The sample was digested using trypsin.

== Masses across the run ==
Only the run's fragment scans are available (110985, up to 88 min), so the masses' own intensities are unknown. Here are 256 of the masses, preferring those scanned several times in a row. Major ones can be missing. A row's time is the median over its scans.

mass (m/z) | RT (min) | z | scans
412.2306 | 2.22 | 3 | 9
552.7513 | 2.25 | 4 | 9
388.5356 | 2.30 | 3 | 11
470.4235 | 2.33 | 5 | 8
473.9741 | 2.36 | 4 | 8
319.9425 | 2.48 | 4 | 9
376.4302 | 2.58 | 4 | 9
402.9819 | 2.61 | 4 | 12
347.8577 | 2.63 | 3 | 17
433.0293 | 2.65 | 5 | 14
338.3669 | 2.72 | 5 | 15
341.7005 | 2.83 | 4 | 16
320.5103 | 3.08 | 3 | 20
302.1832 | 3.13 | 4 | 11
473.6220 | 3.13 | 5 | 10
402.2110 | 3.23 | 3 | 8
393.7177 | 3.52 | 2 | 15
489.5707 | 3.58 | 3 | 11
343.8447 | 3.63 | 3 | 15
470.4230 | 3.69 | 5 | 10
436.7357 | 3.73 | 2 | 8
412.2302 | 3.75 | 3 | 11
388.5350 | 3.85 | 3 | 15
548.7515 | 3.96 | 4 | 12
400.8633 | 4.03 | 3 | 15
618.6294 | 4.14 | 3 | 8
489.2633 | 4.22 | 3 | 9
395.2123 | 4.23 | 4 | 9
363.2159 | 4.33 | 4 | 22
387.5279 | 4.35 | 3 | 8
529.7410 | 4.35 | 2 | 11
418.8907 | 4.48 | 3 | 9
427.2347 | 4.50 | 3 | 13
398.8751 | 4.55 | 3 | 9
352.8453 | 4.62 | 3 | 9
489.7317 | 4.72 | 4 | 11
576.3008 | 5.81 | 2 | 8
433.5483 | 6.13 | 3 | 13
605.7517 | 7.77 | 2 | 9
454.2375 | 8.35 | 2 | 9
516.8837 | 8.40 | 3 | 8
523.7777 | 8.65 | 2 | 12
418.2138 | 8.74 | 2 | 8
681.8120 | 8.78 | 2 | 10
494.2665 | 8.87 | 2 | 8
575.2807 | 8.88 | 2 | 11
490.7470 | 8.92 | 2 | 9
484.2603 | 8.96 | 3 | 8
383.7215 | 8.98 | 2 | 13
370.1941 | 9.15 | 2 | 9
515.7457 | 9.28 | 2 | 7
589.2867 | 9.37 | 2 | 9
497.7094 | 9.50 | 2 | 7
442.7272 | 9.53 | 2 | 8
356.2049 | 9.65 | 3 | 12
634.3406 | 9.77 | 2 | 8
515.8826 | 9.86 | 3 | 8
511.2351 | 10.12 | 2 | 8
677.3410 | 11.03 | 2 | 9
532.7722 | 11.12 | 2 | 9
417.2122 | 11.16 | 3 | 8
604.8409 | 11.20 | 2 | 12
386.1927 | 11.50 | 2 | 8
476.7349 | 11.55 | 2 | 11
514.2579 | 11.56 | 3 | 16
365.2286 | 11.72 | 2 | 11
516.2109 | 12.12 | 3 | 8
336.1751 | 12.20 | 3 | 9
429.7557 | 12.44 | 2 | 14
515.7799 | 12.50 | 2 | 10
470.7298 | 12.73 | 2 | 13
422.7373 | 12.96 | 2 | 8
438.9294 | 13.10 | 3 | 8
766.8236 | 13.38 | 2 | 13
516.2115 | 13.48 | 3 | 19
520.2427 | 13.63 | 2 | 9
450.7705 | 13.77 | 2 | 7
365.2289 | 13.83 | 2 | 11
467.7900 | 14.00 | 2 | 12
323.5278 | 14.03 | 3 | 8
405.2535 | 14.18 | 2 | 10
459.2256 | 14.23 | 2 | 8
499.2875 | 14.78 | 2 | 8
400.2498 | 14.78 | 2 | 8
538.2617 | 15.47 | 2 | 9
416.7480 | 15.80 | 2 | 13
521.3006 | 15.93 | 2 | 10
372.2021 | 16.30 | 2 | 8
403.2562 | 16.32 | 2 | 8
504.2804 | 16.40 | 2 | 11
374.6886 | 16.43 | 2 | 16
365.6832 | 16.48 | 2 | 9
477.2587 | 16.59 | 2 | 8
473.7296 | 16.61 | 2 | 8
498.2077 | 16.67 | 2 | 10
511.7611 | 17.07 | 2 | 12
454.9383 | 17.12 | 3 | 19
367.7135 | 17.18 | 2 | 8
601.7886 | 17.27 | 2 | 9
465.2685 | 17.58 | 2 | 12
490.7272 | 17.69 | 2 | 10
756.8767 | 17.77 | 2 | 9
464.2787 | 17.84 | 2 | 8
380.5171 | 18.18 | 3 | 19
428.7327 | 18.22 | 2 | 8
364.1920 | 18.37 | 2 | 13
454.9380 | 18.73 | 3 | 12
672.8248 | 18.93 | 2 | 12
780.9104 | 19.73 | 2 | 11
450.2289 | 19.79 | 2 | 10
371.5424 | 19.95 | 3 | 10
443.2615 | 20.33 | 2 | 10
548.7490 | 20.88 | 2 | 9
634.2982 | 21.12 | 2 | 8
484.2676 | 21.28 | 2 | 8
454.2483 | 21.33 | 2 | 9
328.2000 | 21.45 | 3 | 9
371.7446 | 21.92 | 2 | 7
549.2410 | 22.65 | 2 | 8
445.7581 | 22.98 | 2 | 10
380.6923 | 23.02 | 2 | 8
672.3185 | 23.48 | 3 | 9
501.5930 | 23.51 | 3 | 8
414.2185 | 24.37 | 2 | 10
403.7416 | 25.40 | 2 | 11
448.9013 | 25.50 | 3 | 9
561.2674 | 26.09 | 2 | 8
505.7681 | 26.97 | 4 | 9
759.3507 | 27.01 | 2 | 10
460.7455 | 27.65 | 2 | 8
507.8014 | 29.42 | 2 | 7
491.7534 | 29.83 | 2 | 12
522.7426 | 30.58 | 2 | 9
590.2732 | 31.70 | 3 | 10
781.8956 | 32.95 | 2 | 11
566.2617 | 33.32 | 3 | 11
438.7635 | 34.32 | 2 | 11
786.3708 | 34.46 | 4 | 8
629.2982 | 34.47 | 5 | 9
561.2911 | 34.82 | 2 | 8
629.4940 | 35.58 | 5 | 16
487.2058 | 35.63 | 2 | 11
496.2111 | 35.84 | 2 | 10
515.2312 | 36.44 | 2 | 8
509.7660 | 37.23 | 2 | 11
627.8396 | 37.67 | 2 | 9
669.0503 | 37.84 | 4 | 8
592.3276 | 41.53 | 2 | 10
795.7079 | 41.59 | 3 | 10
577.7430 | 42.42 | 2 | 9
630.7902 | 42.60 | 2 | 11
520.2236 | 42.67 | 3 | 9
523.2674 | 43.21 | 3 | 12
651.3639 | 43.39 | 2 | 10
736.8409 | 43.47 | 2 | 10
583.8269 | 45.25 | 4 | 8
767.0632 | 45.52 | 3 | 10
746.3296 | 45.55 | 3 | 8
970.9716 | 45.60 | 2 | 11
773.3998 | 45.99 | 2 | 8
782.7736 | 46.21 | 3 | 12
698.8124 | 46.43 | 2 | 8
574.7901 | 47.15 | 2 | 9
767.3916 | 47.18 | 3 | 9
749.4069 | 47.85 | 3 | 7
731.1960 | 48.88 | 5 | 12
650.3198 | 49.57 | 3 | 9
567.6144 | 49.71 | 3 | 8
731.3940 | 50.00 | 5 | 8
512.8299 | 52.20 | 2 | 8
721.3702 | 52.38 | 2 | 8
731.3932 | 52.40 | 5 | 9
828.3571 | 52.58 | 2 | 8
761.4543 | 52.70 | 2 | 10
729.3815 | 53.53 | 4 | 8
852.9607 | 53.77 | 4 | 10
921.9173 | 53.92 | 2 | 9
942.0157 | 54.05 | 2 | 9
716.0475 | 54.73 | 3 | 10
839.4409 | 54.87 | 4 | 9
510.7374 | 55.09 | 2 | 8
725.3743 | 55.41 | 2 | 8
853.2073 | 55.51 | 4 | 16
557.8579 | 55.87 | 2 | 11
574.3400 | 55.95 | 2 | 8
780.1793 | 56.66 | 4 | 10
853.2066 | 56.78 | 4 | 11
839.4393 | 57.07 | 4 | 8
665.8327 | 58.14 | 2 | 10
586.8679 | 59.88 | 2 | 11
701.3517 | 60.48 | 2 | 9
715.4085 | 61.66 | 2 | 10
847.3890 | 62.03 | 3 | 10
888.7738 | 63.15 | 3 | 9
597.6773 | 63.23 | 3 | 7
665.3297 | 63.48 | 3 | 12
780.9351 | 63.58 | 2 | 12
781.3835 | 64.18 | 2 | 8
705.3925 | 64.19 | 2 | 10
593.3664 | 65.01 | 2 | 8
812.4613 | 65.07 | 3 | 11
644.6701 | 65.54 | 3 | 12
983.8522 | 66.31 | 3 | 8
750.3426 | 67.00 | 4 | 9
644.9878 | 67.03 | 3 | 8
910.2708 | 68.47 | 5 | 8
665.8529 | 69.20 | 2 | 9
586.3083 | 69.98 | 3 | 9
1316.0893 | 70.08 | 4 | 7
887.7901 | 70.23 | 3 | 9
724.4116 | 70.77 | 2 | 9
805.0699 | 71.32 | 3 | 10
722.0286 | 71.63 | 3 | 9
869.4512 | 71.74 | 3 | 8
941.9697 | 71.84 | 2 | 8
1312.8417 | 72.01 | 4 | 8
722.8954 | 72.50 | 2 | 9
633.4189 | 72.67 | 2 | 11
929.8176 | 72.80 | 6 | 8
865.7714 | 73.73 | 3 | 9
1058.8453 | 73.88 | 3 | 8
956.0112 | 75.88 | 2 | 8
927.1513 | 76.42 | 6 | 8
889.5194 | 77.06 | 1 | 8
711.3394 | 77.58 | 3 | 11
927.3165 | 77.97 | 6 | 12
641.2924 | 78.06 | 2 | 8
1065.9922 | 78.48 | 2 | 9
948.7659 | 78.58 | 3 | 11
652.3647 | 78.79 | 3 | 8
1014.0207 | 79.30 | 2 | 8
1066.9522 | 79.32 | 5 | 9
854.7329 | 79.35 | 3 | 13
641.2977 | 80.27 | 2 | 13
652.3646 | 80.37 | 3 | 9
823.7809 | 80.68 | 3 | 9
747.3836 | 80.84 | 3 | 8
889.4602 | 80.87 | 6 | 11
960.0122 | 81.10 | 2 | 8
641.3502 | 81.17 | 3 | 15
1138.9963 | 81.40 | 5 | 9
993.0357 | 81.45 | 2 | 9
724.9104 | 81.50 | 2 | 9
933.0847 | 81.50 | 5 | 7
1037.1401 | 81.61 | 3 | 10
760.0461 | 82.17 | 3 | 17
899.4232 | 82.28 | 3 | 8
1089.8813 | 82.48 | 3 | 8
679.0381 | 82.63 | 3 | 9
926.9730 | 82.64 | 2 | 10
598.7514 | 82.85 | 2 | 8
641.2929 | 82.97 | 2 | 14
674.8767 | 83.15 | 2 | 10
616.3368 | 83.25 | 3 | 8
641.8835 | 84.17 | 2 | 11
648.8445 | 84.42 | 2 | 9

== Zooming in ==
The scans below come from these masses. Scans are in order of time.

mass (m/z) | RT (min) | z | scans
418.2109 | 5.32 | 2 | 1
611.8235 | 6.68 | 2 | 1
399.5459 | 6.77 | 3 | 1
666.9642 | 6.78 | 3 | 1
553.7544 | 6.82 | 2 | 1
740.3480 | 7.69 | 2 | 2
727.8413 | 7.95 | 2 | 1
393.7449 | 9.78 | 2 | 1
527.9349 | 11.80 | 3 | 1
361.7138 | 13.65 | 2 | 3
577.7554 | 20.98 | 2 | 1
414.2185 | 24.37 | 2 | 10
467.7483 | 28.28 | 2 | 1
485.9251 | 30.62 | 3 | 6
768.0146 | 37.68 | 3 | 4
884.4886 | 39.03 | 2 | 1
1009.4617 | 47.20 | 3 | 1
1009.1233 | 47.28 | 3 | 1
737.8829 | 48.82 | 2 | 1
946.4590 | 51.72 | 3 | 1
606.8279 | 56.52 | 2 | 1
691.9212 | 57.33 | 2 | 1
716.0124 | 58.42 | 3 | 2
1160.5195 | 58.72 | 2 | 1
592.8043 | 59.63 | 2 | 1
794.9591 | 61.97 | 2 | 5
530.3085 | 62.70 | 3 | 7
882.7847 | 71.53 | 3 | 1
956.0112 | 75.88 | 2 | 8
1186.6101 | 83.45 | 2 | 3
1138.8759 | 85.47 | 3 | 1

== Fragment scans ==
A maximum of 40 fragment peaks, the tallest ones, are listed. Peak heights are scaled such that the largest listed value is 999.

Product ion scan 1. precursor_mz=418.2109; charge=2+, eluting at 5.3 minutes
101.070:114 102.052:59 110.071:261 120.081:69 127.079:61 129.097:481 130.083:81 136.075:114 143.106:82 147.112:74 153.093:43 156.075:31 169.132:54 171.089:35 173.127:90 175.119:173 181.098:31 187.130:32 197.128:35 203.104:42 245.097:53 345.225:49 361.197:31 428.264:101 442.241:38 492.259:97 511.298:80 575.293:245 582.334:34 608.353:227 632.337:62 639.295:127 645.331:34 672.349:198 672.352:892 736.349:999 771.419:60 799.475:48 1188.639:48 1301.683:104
Call: VPM[+15.9949]M[+15.9949]GIR
Confidence: 99%
Peak assignments:
ion	m/z
a2+	169.132
y1+	175.119
b2+	197.128
y3+	345.225
y4-CH4SO+	428.264
y4+	492.259
y5-CH4SO+	575.293
y5+	639.295
y6-CH4SO+	672.349
y6+	736.349

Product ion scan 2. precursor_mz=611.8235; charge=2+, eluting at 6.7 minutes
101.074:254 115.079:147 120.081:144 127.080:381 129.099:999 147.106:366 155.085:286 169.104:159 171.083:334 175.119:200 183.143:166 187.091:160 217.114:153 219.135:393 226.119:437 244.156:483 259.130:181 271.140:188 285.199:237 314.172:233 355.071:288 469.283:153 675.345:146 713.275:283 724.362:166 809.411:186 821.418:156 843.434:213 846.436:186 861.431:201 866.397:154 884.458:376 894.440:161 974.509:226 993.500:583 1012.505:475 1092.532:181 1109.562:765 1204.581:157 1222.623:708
Call: LPQDSVNPQPK
Confidence: 85%
Other candidates: TKFETEQALR (5%)
Peak assignments for the leading candidate:
ion	m/z
y4+	469.283
y8+	884.458
y9+	1012.505
y10-NH3+	1092.532
y10+	1109.562

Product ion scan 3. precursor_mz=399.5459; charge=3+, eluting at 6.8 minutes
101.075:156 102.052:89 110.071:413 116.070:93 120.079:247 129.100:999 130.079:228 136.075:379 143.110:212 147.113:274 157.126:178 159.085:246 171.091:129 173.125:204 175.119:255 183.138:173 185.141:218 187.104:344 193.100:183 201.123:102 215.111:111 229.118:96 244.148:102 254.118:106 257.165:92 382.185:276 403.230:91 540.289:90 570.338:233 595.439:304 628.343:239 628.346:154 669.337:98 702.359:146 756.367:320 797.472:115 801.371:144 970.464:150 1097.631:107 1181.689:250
Call: LLDVSEHANAK
Confidence: 99%
Peak assignments:
ion	m/z
immonium H	110.071
y1+	147.113
y2-NH3+	201.123
y4+	403.230
y5+	540.289
y6+	669.337
y7+	756.367
y9+	970.464

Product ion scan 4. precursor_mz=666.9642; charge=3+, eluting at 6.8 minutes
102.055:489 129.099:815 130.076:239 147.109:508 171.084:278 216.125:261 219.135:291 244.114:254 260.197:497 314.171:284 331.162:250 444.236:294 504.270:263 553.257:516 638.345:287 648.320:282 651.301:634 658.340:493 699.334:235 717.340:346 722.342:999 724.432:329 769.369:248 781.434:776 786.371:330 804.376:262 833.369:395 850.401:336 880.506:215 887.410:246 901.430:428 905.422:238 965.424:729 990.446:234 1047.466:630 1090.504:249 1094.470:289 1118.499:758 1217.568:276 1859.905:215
Call: SKDIGSESTEDQAM[+15.9949]EDIK
Confidence: 99%
Peak assignments:
ion	m/z
immonium E	102.055
y2+	260.197
b3+	331.162
y4+	504.270
y5+	651.301
y6-CH4SO+	658.340
b7-H2O+	699.334
b7+	717.340
y6+	722.342
b8-H2O+	786.371
b8+	804.376
y7-NH3+	833.369
y7+	850.401
b9-H2O+	887.410
y8-CH4SO+	901.430
b9+	905.422
y8+	965.424
y9+	1094.470

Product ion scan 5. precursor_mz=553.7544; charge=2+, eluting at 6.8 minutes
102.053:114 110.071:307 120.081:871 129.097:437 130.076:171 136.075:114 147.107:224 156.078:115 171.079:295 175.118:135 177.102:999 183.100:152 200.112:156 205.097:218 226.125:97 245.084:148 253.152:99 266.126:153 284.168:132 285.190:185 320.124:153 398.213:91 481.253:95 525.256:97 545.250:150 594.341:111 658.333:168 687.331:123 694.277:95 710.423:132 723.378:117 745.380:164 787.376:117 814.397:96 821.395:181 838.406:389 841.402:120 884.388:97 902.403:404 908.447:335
Call: GFDELM[+15.9949]NHK
Confidence: 90%
Peak assignments:
ion	m/z
immonium H	110.071
immonium F	120.081
a2+	177.102
b2+	205.097
y2+	284.168
b3+	320.124
y3+	398.213
y4-CH4SO+	481.253
y4+	545.250
y5+	658.333
y6-CH4SO+	723.378
y6+	787.376
y7-CH4SO+	838.406
y7-H2O+	884.388
y7+	902.403

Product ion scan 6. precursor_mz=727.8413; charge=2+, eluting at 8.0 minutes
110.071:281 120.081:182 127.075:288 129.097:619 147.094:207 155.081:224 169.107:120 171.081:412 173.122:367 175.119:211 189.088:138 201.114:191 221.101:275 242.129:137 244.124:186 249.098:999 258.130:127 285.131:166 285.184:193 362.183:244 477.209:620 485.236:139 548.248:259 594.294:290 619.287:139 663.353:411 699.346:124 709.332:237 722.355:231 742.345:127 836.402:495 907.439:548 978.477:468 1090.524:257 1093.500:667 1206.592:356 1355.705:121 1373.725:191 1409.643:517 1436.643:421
Call: [-17.0265]-QHLDAANYQQQR
Confidence: 99%
Peak assignments:
ion	m/z
immonium H	110.071
y1+	175.119
a2+	221.101
b2+	249.098
b3+	362.183
b4+	477.209
b5+	548.248
b6+	619.287
y5+	722.355
y6+	836.402
y7+	907.439
y8+	978.477
y9+	1093.500
y10+	1206.592

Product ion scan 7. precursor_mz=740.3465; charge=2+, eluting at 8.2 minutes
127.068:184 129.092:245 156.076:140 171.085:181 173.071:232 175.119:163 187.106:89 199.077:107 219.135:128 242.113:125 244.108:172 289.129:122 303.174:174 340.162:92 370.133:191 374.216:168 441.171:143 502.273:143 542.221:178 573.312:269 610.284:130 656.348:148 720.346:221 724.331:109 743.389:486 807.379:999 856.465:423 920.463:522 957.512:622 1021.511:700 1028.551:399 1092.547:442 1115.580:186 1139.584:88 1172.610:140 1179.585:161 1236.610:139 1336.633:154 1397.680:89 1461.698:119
Call: DGAGSATLSM[+15.9949]AQAGAR
Confidence: 99%
Peak assignments:
ion	m/z
y1+	175.119
y3+	303.174
b5-H2O+	370.133
y4+	374.216
b6-H2O+	441.171
y5+	502.273
b7-H2O+	542.221
y6+	573.312
y13-NH3++	610.284
y7-CH4SO+	656.348
y7+	720.346
y8+	807.379
y9-CH4SO+	856.465
y9+	920.463
y10-CH4SO+	957.512
y10+	1021.511
y11-CH4SO+	1028.551
y11+	1092.547
y12-CH4SO+	1115.580
y13-CH4SO+	1172.610
y12+	1179.585
y13+	1236.610

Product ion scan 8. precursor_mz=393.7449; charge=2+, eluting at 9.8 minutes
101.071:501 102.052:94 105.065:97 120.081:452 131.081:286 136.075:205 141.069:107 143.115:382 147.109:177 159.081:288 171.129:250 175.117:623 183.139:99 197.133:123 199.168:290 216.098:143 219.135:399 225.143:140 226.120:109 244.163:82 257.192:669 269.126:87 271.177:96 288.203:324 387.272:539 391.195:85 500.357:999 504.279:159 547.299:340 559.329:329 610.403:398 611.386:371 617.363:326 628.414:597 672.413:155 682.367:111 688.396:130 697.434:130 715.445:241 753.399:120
Call: ASQLVLR
Confidence: 99%
Peak assignments:
ion	m/z
immonium Q	101.071
a2+	131.081
y1+	175.117
b3-H2O+	269.126
y2-NH3+	271.177
y2+	288.203
y3+	387.272
y4+	500.357
y5-NH3+	611.386
y5+	628.414
y6-H2O+	697.434
y6+	715.445

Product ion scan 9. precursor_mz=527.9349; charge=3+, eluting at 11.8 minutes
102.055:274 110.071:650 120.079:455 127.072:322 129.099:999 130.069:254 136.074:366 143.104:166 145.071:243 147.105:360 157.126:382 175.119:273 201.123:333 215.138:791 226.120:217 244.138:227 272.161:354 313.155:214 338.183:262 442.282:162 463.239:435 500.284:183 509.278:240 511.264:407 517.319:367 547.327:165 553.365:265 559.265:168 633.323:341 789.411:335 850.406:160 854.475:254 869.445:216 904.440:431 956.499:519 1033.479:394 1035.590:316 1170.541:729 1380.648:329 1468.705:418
Call: LAQVHEN[+0.9840]GVDEITR
Confidence: 99%
Peak assignments:
ion	m/z
immonium E	102.055
immonium H	110.071
y1+	175.119
y4-H2O+	500.284
y5+	633.323
y7+	789.411
b8+	850.406
y8+	904.440
y9+	1033.479
y10+	1170.541
y12-NH3+	1380.648
y13+	1468.705

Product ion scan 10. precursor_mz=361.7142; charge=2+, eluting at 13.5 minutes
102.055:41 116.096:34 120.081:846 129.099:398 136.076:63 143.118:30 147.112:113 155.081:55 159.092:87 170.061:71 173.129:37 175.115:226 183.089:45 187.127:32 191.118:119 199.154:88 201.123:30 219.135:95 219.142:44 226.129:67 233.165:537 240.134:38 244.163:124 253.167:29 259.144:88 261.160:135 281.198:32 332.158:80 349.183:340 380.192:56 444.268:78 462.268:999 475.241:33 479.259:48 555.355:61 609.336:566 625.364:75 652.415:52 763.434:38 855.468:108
Call: [+26.0157]-AGGPAVPK
Confidence: 30%
Other candidates: PPGQVPK (5%)
Peak assignments for the leading candidate:
ion	m/z
y1+	147.112
b2+	155.081
y2+	244.163
b5+	380.192
b6+	479.259
y7+	625.364

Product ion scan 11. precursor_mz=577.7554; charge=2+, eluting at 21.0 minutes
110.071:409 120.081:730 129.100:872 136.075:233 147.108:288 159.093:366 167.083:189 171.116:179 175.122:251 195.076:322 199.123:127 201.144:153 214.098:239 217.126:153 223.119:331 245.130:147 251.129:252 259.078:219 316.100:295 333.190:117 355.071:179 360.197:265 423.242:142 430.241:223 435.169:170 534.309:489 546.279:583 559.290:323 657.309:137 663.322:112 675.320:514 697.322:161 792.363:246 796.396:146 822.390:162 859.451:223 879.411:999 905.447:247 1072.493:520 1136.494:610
Call: QM[+15.9949]GFEWANR
Confidence: 99%
Peak assignments:
ion	m/z
immonium F	120.081
immonium W	159.093
y1+	175.122
b2-NH3+	259.078
b3-NH3+	316.100
y3+	360.197
y4+	546.279
y5-H2O+	657.309
y5+	675.320
y6+	822.390
y7+	879.411

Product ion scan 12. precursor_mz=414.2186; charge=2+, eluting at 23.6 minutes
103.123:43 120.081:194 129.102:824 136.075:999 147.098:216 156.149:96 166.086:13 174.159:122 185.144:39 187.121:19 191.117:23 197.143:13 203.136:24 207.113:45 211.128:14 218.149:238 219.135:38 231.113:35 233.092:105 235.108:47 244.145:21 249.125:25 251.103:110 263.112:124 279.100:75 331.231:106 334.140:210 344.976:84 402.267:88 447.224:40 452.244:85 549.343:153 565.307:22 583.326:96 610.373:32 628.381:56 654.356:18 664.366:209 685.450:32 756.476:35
Call: YDFAIAK
Confidence: 99%
Peak assignments:
ion	m/z
immonium F	120.081
y1-H2O+	129.102
immonium Y	136.075
y2+	218.149
a2+	251.103
b2+	279.100
y3+	331.231
internal DFA	334.140
y4+	402.267
internal DFAI	447.224
y5+	549.343
y6+	664.366

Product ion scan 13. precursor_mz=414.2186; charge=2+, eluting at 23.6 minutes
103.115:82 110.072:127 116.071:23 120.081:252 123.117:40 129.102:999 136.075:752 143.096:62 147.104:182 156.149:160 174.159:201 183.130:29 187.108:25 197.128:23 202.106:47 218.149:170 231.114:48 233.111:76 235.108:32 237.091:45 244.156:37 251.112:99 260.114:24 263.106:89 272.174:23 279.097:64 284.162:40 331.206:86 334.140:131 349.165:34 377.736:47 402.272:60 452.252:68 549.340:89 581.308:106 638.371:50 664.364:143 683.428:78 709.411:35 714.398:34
The same precursor as scan 12 and at about the same time. The peaks in common include that scan's b2+, y2+, y4+, y5+ and y6+.
Call: YDFAIAK
Confidence: 95%
Peak assignments:
ion	m/z
immonium F	120.081
y1-H2O+	129.102
immonium Y	136.075
y2+	218.149
b2+	279.097
internal DFA	334.140
y4+	402.272
y5+	549.340
y6+	664.364

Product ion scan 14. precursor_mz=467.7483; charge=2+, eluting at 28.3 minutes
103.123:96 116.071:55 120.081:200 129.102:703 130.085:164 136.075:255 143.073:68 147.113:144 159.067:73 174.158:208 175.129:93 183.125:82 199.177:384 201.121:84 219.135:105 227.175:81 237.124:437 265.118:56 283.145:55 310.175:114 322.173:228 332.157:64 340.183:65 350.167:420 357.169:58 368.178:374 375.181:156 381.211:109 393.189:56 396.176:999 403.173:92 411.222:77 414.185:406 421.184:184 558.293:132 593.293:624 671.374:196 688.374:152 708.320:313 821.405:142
Call: LLDPDSFK
Confidence: 99%
Peak assignments:
ion	m/z
immonium F	120.081
y1-H2O+	129.102
y1-NH3+	130.085
y1+	147.113
b2+	227.175
y3+	381.211
y5+	593.293
y6+	708.320
y7+	821.405

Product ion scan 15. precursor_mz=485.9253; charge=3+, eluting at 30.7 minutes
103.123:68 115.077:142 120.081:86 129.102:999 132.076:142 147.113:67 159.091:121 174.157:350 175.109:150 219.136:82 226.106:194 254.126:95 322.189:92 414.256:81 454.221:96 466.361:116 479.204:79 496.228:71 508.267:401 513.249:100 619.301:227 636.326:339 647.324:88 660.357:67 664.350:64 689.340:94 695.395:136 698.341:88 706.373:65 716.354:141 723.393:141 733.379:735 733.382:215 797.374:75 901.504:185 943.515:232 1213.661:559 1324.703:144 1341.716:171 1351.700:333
Call: NQNRPLPQWFR
Confidence: 99%
Peak assignments:
ion	m/z
immonium F	120.081
immonium W	159.091
y2+	322.189
b4-NH3+	496.228
y3+	508.267
b4+	513.249
y4-NH3+	619.301
y4+	636.326
a6+	695.395
y5-NH3+	716.354
b6+	723.393
y5+	733.379
y7+	943.515
y9+	1213.661
y10-NH3+	1324.703
y10+	1341.716

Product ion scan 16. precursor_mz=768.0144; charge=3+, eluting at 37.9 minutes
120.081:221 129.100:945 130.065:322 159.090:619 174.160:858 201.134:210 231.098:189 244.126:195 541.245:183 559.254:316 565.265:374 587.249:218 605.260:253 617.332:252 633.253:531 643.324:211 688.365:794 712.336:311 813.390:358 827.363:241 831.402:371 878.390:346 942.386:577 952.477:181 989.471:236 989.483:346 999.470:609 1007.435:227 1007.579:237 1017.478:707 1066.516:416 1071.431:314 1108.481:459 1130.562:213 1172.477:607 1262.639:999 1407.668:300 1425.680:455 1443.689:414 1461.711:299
Call: LTQHYSTWITEDDFAEM[+15.9949]AK
Confidence: 99%
Peak assignments:
ion	m/z
immonium F	120.081
immonium W	159.090
y5+	565.265
b5+	643.324
y6+	712.336
b7-H2O+	813.390
y7+	827.363
b7+	831.402
y8-CH4SO+	878.390
y8+	942.386
a8+	989.483
b8-H2O+	999.470
y9-CH4SO+	1007.435
b8+	1017.478
y9+	1071.431
y10-CH4SO+	1108.481
b9+	1130.562
y10+	1172.477

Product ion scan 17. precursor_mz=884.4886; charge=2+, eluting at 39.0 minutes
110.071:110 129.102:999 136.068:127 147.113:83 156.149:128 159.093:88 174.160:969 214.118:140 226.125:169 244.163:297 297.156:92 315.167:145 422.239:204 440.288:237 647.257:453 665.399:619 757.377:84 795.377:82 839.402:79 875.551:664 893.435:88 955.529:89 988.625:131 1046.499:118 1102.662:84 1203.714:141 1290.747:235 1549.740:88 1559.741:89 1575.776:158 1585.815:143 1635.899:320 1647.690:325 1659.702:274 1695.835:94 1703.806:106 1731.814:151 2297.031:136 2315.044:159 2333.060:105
Call: VNTYSTNLPIPQPVPK
Confidence: 99%
Peak assignments:
ion	m/z
y1-H2O+	129.102
y1+	147.113
b2+	214.118
y2+	244.163
b3-H2O+	297.156
b3+	315.167
internal PQPV	422.239
y4+	440.288
y6+	665.399
y8+	875.551
b8+	893.435
y9+	988.625
y10+	1102.662
y11+	1203.714
y12+	1290.747

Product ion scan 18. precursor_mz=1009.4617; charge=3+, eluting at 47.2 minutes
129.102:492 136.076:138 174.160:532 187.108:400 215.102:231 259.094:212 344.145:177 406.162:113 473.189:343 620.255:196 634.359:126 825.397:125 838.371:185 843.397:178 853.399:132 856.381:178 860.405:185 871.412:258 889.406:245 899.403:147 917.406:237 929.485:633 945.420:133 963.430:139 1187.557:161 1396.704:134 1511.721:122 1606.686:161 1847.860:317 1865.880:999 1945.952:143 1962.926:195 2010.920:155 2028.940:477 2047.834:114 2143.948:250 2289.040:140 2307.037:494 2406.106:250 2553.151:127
Call: DVEEFVYDYPQEN[+0.9840]GNHTDTHFLNIK at M+1
Confidence: 85%
Peak assignments:
ion	m/z
y1-H2O+	129.102
immonium Y	136.076
a2+	187.108
b2+	215.102
internal EE	259.094
b3+	344.145
internal EEF	406.162
b4+	473.189
b5+	620.255
y12+	1396.704
y13+	1511.721
y16-H2O+	1847.860
y16+	1865.880
y17-H2O+	2010.920
y17+	2028.940
y18+	2143.948
y19-H2O+	2289.040
y19+	2307.037
y20+	2406.106
y21+	2553.151

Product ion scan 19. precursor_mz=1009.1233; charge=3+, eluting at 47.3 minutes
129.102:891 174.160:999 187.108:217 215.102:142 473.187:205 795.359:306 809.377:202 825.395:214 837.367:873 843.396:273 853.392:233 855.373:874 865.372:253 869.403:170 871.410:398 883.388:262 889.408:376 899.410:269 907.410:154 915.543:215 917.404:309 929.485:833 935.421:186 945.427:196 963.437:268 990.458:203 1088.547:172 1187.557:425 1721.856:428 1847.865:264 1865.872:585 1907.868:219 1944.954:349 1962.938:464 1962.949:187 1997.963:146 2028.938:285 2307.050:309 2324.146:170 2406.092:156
Call: DVEEFVYDYPQEN[+0.9840]GNHTDTHFLNIK
Confidence: 45%
Other candidates: DVEEFVYDYPQENGN[+0.9840]HTDTHFLNIK (15%); DVEEFVYDYPQENGNHTDTHFLN[+0.9840]IK (5%)
Peak assignments for the leading candidate:
ion	m/z
y1-H2O+	129.102
a2+	187.108
b2+	215.102
b4+	473.187
y16-H2O+	1847.865
y16+	1865.872
y17+	2028.938
y20+	2406.092

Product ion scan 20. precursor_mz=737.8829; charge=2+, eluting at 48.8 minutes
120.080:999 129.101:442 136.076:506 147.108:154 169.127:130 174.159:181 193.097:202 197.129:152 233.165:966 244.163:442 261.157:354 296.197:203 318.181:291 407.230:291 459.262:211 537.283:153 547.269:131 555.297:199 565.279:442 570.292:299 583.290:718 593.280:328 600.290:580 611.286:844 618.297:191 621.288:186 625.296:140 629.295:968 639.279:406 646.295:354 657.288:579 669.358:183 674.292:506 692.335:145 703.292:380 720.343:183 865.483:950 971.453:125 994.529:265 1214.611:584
Call: LFGYEPVVYYPK
Confidence: 99%
Peak assignments:
ion	m/z
immonium F	120.080
y1-H2O+	129.101
immonium Y	136.076
a2+	233.165
y2+	244.163
b2+	261.157
internal PVV	296.197
b3+	318.181
y3+	407.230
internal PVVY	459.262
y4+	570.292
y5+	669.358
y7+	865.483
y8+	994.529
y10+	1214.611

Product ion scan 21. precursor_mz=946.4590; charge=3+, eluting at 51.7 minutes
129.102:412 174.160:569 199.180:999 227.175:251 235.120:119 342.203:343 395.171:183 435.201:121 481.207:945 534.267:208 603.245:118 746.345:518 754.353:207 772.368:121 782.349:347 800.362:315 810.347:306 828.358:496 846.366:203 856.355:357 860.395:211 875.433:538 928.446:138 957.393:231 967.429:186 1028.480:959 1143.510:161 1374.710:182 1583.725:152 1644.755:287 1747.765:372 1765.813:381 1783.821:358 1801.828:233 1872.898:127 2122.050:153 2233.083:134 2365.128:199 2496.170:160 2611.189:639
Call: LIDMDQIQVHPTGFVDPANPDSNWK
Confidence: 90%
Peak assignments:
ion	m/z
y1-H2O+	129.102
a2+	199.180
b2+	227.175
internal HP	235.120
b3+	342.203
y4+	534.267
y6+	746.345
y7+	860.395
y9+	1028.480
y10+	1143.510
y15+	1644.755
y19+	2122.050
y20-NH3+	2233.083
y21+	2365.128
y22+	2496.170
y23+	2611.189

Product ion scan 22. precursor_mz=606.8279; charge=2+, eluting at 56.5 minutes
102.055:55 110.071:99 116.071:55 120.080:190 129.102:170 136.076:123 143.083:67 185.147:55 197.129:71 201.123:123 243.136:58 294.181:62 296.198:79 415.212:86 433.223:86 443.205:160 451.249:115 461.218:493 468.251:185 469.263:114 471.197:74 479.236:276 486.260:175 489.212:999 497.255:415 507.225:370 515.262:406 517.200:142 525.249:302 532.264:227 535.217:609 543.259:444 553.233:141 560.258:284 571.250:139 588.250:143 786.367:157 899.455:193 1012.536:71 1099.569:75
Call: LSIIEFSEFK
Confidence: 90%
Peak assignments:
ion	m/z
immonium E	102.055
immonium F	120.080
y1-H2O+	129.102
b2+	201.123
y2+	294.181
b3-H2O+	296.198
y6+	786.367
y7+	899.455
y8+	1012.536
y9+	1099.569

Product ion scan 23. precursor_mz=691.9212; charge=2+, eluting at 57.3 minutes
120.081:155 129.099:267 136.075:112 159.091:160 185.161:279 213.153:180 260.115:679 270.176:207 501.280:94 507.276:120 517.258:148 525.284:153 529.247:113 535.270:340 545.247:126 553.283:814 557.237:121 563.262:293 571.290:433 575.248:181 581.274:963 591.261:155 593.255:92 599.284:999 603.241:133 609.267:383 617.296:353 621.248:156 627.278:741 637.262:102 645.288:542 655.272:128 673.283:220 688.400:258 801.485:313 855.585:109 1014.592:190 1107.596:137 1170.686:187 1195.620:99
Call: VLGVNVLGNLVASK
Confidence: 90%
Peak assignments:
ion	m/z
a2+	185.161
y7+	688.400
y8+	801.485
y10+	1014.592
y12+	1170.686

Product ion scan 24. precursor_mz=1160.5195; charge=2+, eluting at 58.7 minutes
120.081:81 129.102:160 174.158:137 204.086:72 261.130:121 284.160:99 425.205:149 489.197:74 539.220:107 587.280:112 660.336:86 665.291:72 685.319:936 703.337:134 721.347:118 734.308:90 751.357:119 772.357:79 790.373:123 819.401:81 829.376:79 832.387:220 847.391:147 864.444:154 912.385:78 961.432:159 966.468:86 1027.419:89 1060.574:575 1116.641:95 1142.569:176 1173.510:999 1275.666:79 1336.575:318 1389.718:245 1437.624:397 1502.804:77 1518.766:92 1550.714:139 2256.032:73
Call: TSLSSFM[+15.9949]ITYPDEFPYYDK
Confidence: 90%
Peak assignments:
ion	m/z
immonium F	120.081
y1-H2O+	129.102
b3-H2O+	284.160
y3+	425.205
internal PDEF	489.197
y5+	685.319
y6+	832.387
y7+	961.432
b9-H2O+	966.468
y9+	1173.510
y10+	1336.575
y11+	1437.624
y12+	1550.714

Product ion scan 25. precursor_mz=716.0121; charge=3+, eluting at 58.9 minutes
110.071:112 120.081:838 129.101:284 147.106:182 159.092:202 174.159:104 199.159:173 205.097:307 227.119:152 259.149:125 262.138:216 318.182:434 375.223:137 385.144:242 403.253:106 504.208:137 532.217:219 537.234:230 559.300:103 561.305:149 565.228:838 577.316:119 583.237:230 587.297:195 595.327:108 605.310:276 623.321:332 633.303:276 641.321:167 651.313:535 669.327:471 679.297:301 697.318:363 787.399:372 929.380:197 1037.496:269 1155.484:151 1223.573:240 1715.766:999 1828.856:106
Call: FGLIPEEHWSYPEWIDK
Confidence: 99%
Peak assignments:
ion	m/z
immonium H	110.071
immonium F	120.081
y1-H2O+	129.101
immonium W	159.092
b2+	205.097
y2+	262.138
b3+	318.182
y3+	375.223
y4+	561.305
y6+	787.399
y8+	1037.496
y9+	1223.573
y13+	1715.766
y14+	1828.856

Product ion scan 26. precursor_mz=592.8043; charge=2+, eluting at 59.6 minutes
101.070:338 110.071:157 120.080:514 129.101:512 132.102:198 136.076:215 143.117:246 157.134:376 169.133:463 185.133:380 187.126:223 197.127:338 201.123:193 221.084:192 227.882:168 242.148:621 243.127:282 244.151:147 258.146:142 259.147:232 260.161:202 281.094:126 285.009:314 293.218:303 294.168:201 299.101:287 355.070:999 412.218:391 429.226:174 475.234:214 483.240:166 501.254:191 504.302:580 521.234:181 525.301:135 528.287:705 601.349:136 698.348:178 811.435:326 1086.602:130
Call: LSGGPLANGENR
Confidence: 50%
Peak assignments:
ion	m/z
b2+	201.123
b3+	258.146
b5+	412.218
y4+	475.234
b6+	525.301

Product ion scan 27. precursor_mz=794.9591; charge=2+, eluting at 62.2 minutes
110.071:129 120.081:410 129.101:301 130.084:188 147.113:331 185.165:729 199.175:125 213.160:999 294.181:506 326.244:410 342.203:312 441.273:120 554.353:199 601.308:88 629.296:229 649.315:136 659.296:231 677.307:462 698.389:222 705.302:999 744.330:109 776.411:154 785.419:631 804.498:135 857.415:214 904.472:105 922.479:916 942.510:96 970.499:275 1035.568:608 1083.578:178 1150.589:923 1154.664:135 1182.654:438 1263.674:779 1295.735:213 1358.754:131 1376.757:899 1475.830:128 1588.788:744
Call: LVLLDLHSSGFIFK
Confidence: 99%
Peak assignments:
ion	m/z
immonium H	110.071
immonium F	120.081
y1-H2O+	129.101
y1-NH3+	130.084
y1+	147.113
a2+	185.165
b2+	213.160
y2+	294.181
b3+	326.244
internal LLD	342.203
internal VLLD	441.273
b5+	554.353
y6+	698.389
y7+	785.419
b7+	804.498
y8-H2O+	904.472
y8+	922.479
y10+	1150.589
a11+	1154.664
b11+	1182.654
y11+	1263.674
b12+	1295.735
y12-H2O+	1358.754
y12+	1376.757
y13+	1475.830

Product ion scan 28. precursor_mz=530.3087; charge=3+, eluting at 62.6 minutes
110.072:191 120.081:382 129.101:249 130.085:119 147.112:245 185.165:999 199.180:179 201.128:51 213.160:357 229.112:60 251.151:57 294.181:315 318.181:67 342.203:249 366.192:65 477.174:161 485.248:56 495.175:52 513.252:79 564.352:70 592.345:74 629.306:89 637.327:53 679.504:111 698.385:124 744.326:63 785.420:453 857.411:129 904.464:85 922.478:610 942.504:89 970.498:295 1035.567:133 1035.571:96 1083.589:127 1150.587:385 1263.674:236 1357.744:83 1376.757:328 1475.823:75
Same neutral mass as scan 27, at another charge and at about the same time. Recurring here: scan 27's y2+, y6+, y7+, y8+, y10+, y11+, y12+ and y13+.
Call: LVLLDLHSSGFIFK
Confidence: 99%
Peak assignments:
ion	m/z
immonium H	110.072
immonium F	120.081
y1-H2O+	129.101
y1-NH3+	130.085
y1+	147.112
a2+	185.165
b2+	213.160
internal LH	251.151
y2+	294.181
internal GFI	318.181
internal LLD	342.203
y6+	698.385
y7+	785.420
y8-H2O+	904.464
y8+	922.478
y9+	1035.567
y10+	1150.587
y11+	1263.674
y12+	1376.757
y13+	1475.823

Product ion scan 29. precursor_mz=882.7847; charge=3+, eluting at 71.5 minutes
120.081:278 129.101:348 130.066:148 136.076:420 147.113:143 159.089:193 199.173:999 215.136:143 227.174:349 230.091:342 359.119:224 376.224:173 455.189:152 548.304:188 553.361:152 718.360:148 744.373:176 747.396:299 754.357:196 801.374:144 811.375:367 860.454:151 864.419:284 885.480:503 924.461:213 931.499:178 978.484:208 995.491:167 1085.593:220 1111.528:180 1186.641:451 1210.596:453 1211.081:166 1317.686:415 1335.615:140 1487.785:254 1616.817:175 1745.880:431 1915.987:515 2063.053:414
Call: FKVEESYDLVPTLQALGM[+15.9949]VDAFR at M+2
Confidence: 85%
Peak assignments:
ion	m/z
immonium F	120.081
immonium Y	136.076
y6+	754.357
y7+	811.375
y8+	924.461
y9-CH4SO+	931.499
y9+	995.491
b9+	1111.528
b10+	1210.596

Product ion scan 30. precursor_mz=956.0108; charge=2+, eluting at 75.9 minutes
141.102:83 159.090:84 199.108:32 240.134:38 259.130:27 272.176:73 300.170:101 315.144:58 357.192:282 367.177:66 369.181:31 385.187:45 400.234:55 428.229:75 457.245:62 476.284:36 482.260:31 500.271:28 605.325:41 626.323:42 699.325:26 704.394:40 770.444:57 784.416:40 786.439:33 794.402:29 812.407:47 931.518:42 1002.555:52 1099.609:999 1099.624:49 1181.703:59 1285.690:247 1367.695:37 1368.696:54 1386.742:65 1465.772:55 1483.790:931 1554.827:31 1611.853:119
Call: IWGAPTWPANLVETISR
Confidence: 99%
Peak assignments:
ion	m/z
immonium W	159.090
internal PT	199.108
a2+	272.176
b2+	300.170
internal WGA	315.144
b3+	357.192
internal PTW-H2O	367.177
internal PTW	385.187
a4+	400.234
b4+	428.229
y4+	476.284
y5+	605.325
y6+	704.394
a7+	784.416
b7-H2O+	794.402
b7+	812.407
y8+	931.518
y9+	1002.555
y10+	1099.609
y11+	1285.690
y12+	1386.742
y13-H2O+	1465.772
y13+	1483.790
y14+	1554.827
y15+	1611.853

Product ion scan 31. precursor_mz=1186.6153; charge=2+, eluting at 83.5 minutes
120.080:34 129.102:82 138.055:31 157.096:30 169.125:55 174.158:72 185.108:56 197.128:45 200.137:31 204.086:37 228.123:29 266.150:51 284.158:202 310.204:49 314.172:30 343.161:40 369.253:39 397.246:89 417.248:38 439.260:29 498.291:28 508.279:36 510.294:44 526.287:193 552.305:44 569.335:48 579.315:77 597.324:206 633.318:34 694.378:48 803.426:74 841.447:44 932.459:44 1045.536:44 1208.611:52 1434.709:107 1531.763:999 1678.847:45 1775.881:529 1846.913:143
Call: SPVLEAPFPPEYLEGLTDELR
Confidence: 90%
Peak assignments:
ion	m/z
immonium F	120.080
a2+	157.096
internal PV	197.128
b3-H2O+	266.150
b3+	284.158
internal LEA	314.172
a4+	369.253
b4+	397.246
y3+	417.248
a5+	498.291
b5-H2O+	508.279
internal PVLEA	510.294
b5+	526.287
b6-H2O+	579.315
b6+	597.324
y5+	633.318
b7+	694.378
y7+	803.426
b8+	841.447
y8+	932.459
y9+	1045.536
y10+	1208.611
y12+	1434.709
y13+	1531.763
y14+	1678.847
y15+	1775.881
y16+	1846.913

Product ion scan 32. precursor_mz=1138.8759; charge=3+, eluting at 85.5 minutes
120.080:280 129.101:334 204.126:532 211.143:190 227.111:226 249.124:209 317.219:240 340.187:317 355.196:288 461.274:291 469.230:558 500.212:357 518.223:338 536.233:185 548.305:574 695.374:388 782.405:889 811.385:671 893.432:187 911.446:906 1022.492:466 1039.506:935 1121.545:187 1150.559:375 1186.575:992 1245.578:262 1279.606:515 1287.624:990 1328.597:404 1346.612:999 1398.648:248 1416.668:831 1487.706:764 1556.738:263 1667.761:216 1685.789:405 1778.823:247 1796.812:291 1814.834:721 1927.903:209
Call: EFGTTPEKPEETPLEELAETFQESFSGSLGK
Confidence: 99%
Peak assignments:
ion	m/z
immonium F	120.080
y1-H2O+	129.101
internal PL	211.143
a2+	249.124
y3+	317.219
internal PLE	340.187
internal PEK	355.196
y5+	461.274
internal PLEE	469.230
b5-H2O+	518.223
b5+	536.233
y6+	548.305
y7+	695.374
y8+	782.405
y9-H2O+	893.432
y9+	911.446
y10+	1039.506
y11+	1186.575
b11+	1245.578
y12+	1287.624
b12-H2O+	1328.597
b12+	1346.612
y13-H2O+	1398.648
y13+	1416.668
y14+	1487.706
b14+	1556.738
b15+	1685.789
b16-H2O+	1796.812
b16+	1814.834
b17+	1927.903

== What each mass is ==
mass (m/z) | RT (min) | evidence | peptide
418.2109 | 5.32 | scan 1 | VPM[+15.9949]M[+15.9949]GIR
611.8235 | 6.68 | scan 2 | LPQDSVNPQPK
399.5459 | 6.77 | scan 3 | LLDVSEHANAK
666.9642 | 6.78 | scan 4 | SKDIGSESTEDQAM[+15.9949]EDIK
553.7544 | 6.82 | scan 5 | GFDELM[+15.9949]NHK
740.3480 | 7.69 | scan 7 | DGAGSATLSM[+15.9949]AQAGAR
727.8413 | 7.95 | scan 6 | [-17.0265]-QHLDAANYQQQR
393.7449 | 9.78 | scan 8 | ASQLVLR
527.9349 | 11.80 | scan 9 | LAQVHEN[+0.9840]GVDEITR
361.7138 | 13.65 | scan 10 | [+26.0157]-AGGPAVPK (only a guess)
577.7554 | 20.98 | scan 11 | QM[+15.9949]GFEWANR
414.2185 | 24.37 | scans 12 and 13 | YDFAIAK
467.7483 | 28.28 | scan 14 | LLDPDSFK
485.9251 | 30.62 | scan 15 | NQNRPLPQWFR
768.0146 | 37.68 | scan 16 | LTQHYSTWITEDDFAEM[+15.9949]AK
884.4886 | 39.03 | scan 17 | VNTYSTNLPIPQPVPK
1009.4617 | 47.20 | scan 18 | DVEEFVYDYPQEN[+0.9840]GNHTDTHFLNIK at M+1
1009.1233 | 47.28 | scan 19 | DVEEFVYDYPQEN[+0.9840]GNHTDTHFLNIK (only a guess)
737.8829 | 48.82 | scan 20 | LFGYEPVVYYPK
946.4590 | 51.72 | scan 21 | LIDMDQIQVHPTGFVDPANPDSNWK
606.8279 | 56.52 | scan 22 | LSIIEFSEFK
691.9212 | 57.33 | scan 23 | VLGVNVLGNLVASK
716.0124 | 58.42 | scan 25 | FGLIPEEHWSYPEWIDK
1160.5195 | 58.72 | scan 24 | TSLSSFM[+15.9949]ITYPDEFPYYDK
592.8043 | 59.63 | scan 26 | LSGGPLANGENR (only a guess)
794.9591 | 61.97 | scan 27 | LVLLDLHSSGFIFK
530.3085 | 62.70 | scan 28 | LVLLDLHSSGFIFK
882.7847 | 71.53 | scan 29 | FKVEESYDLVPTLQALGM[+15.9949]VDAFR at M+2
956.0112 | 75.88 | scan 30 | IWGAPTWPANLVETISR
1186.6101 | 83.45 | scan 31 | SPVLEAPFPPEYLEGLTDELR
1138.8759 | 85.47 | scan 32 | EFGTTPEKPEETPLEELAETFQESFSGSLGK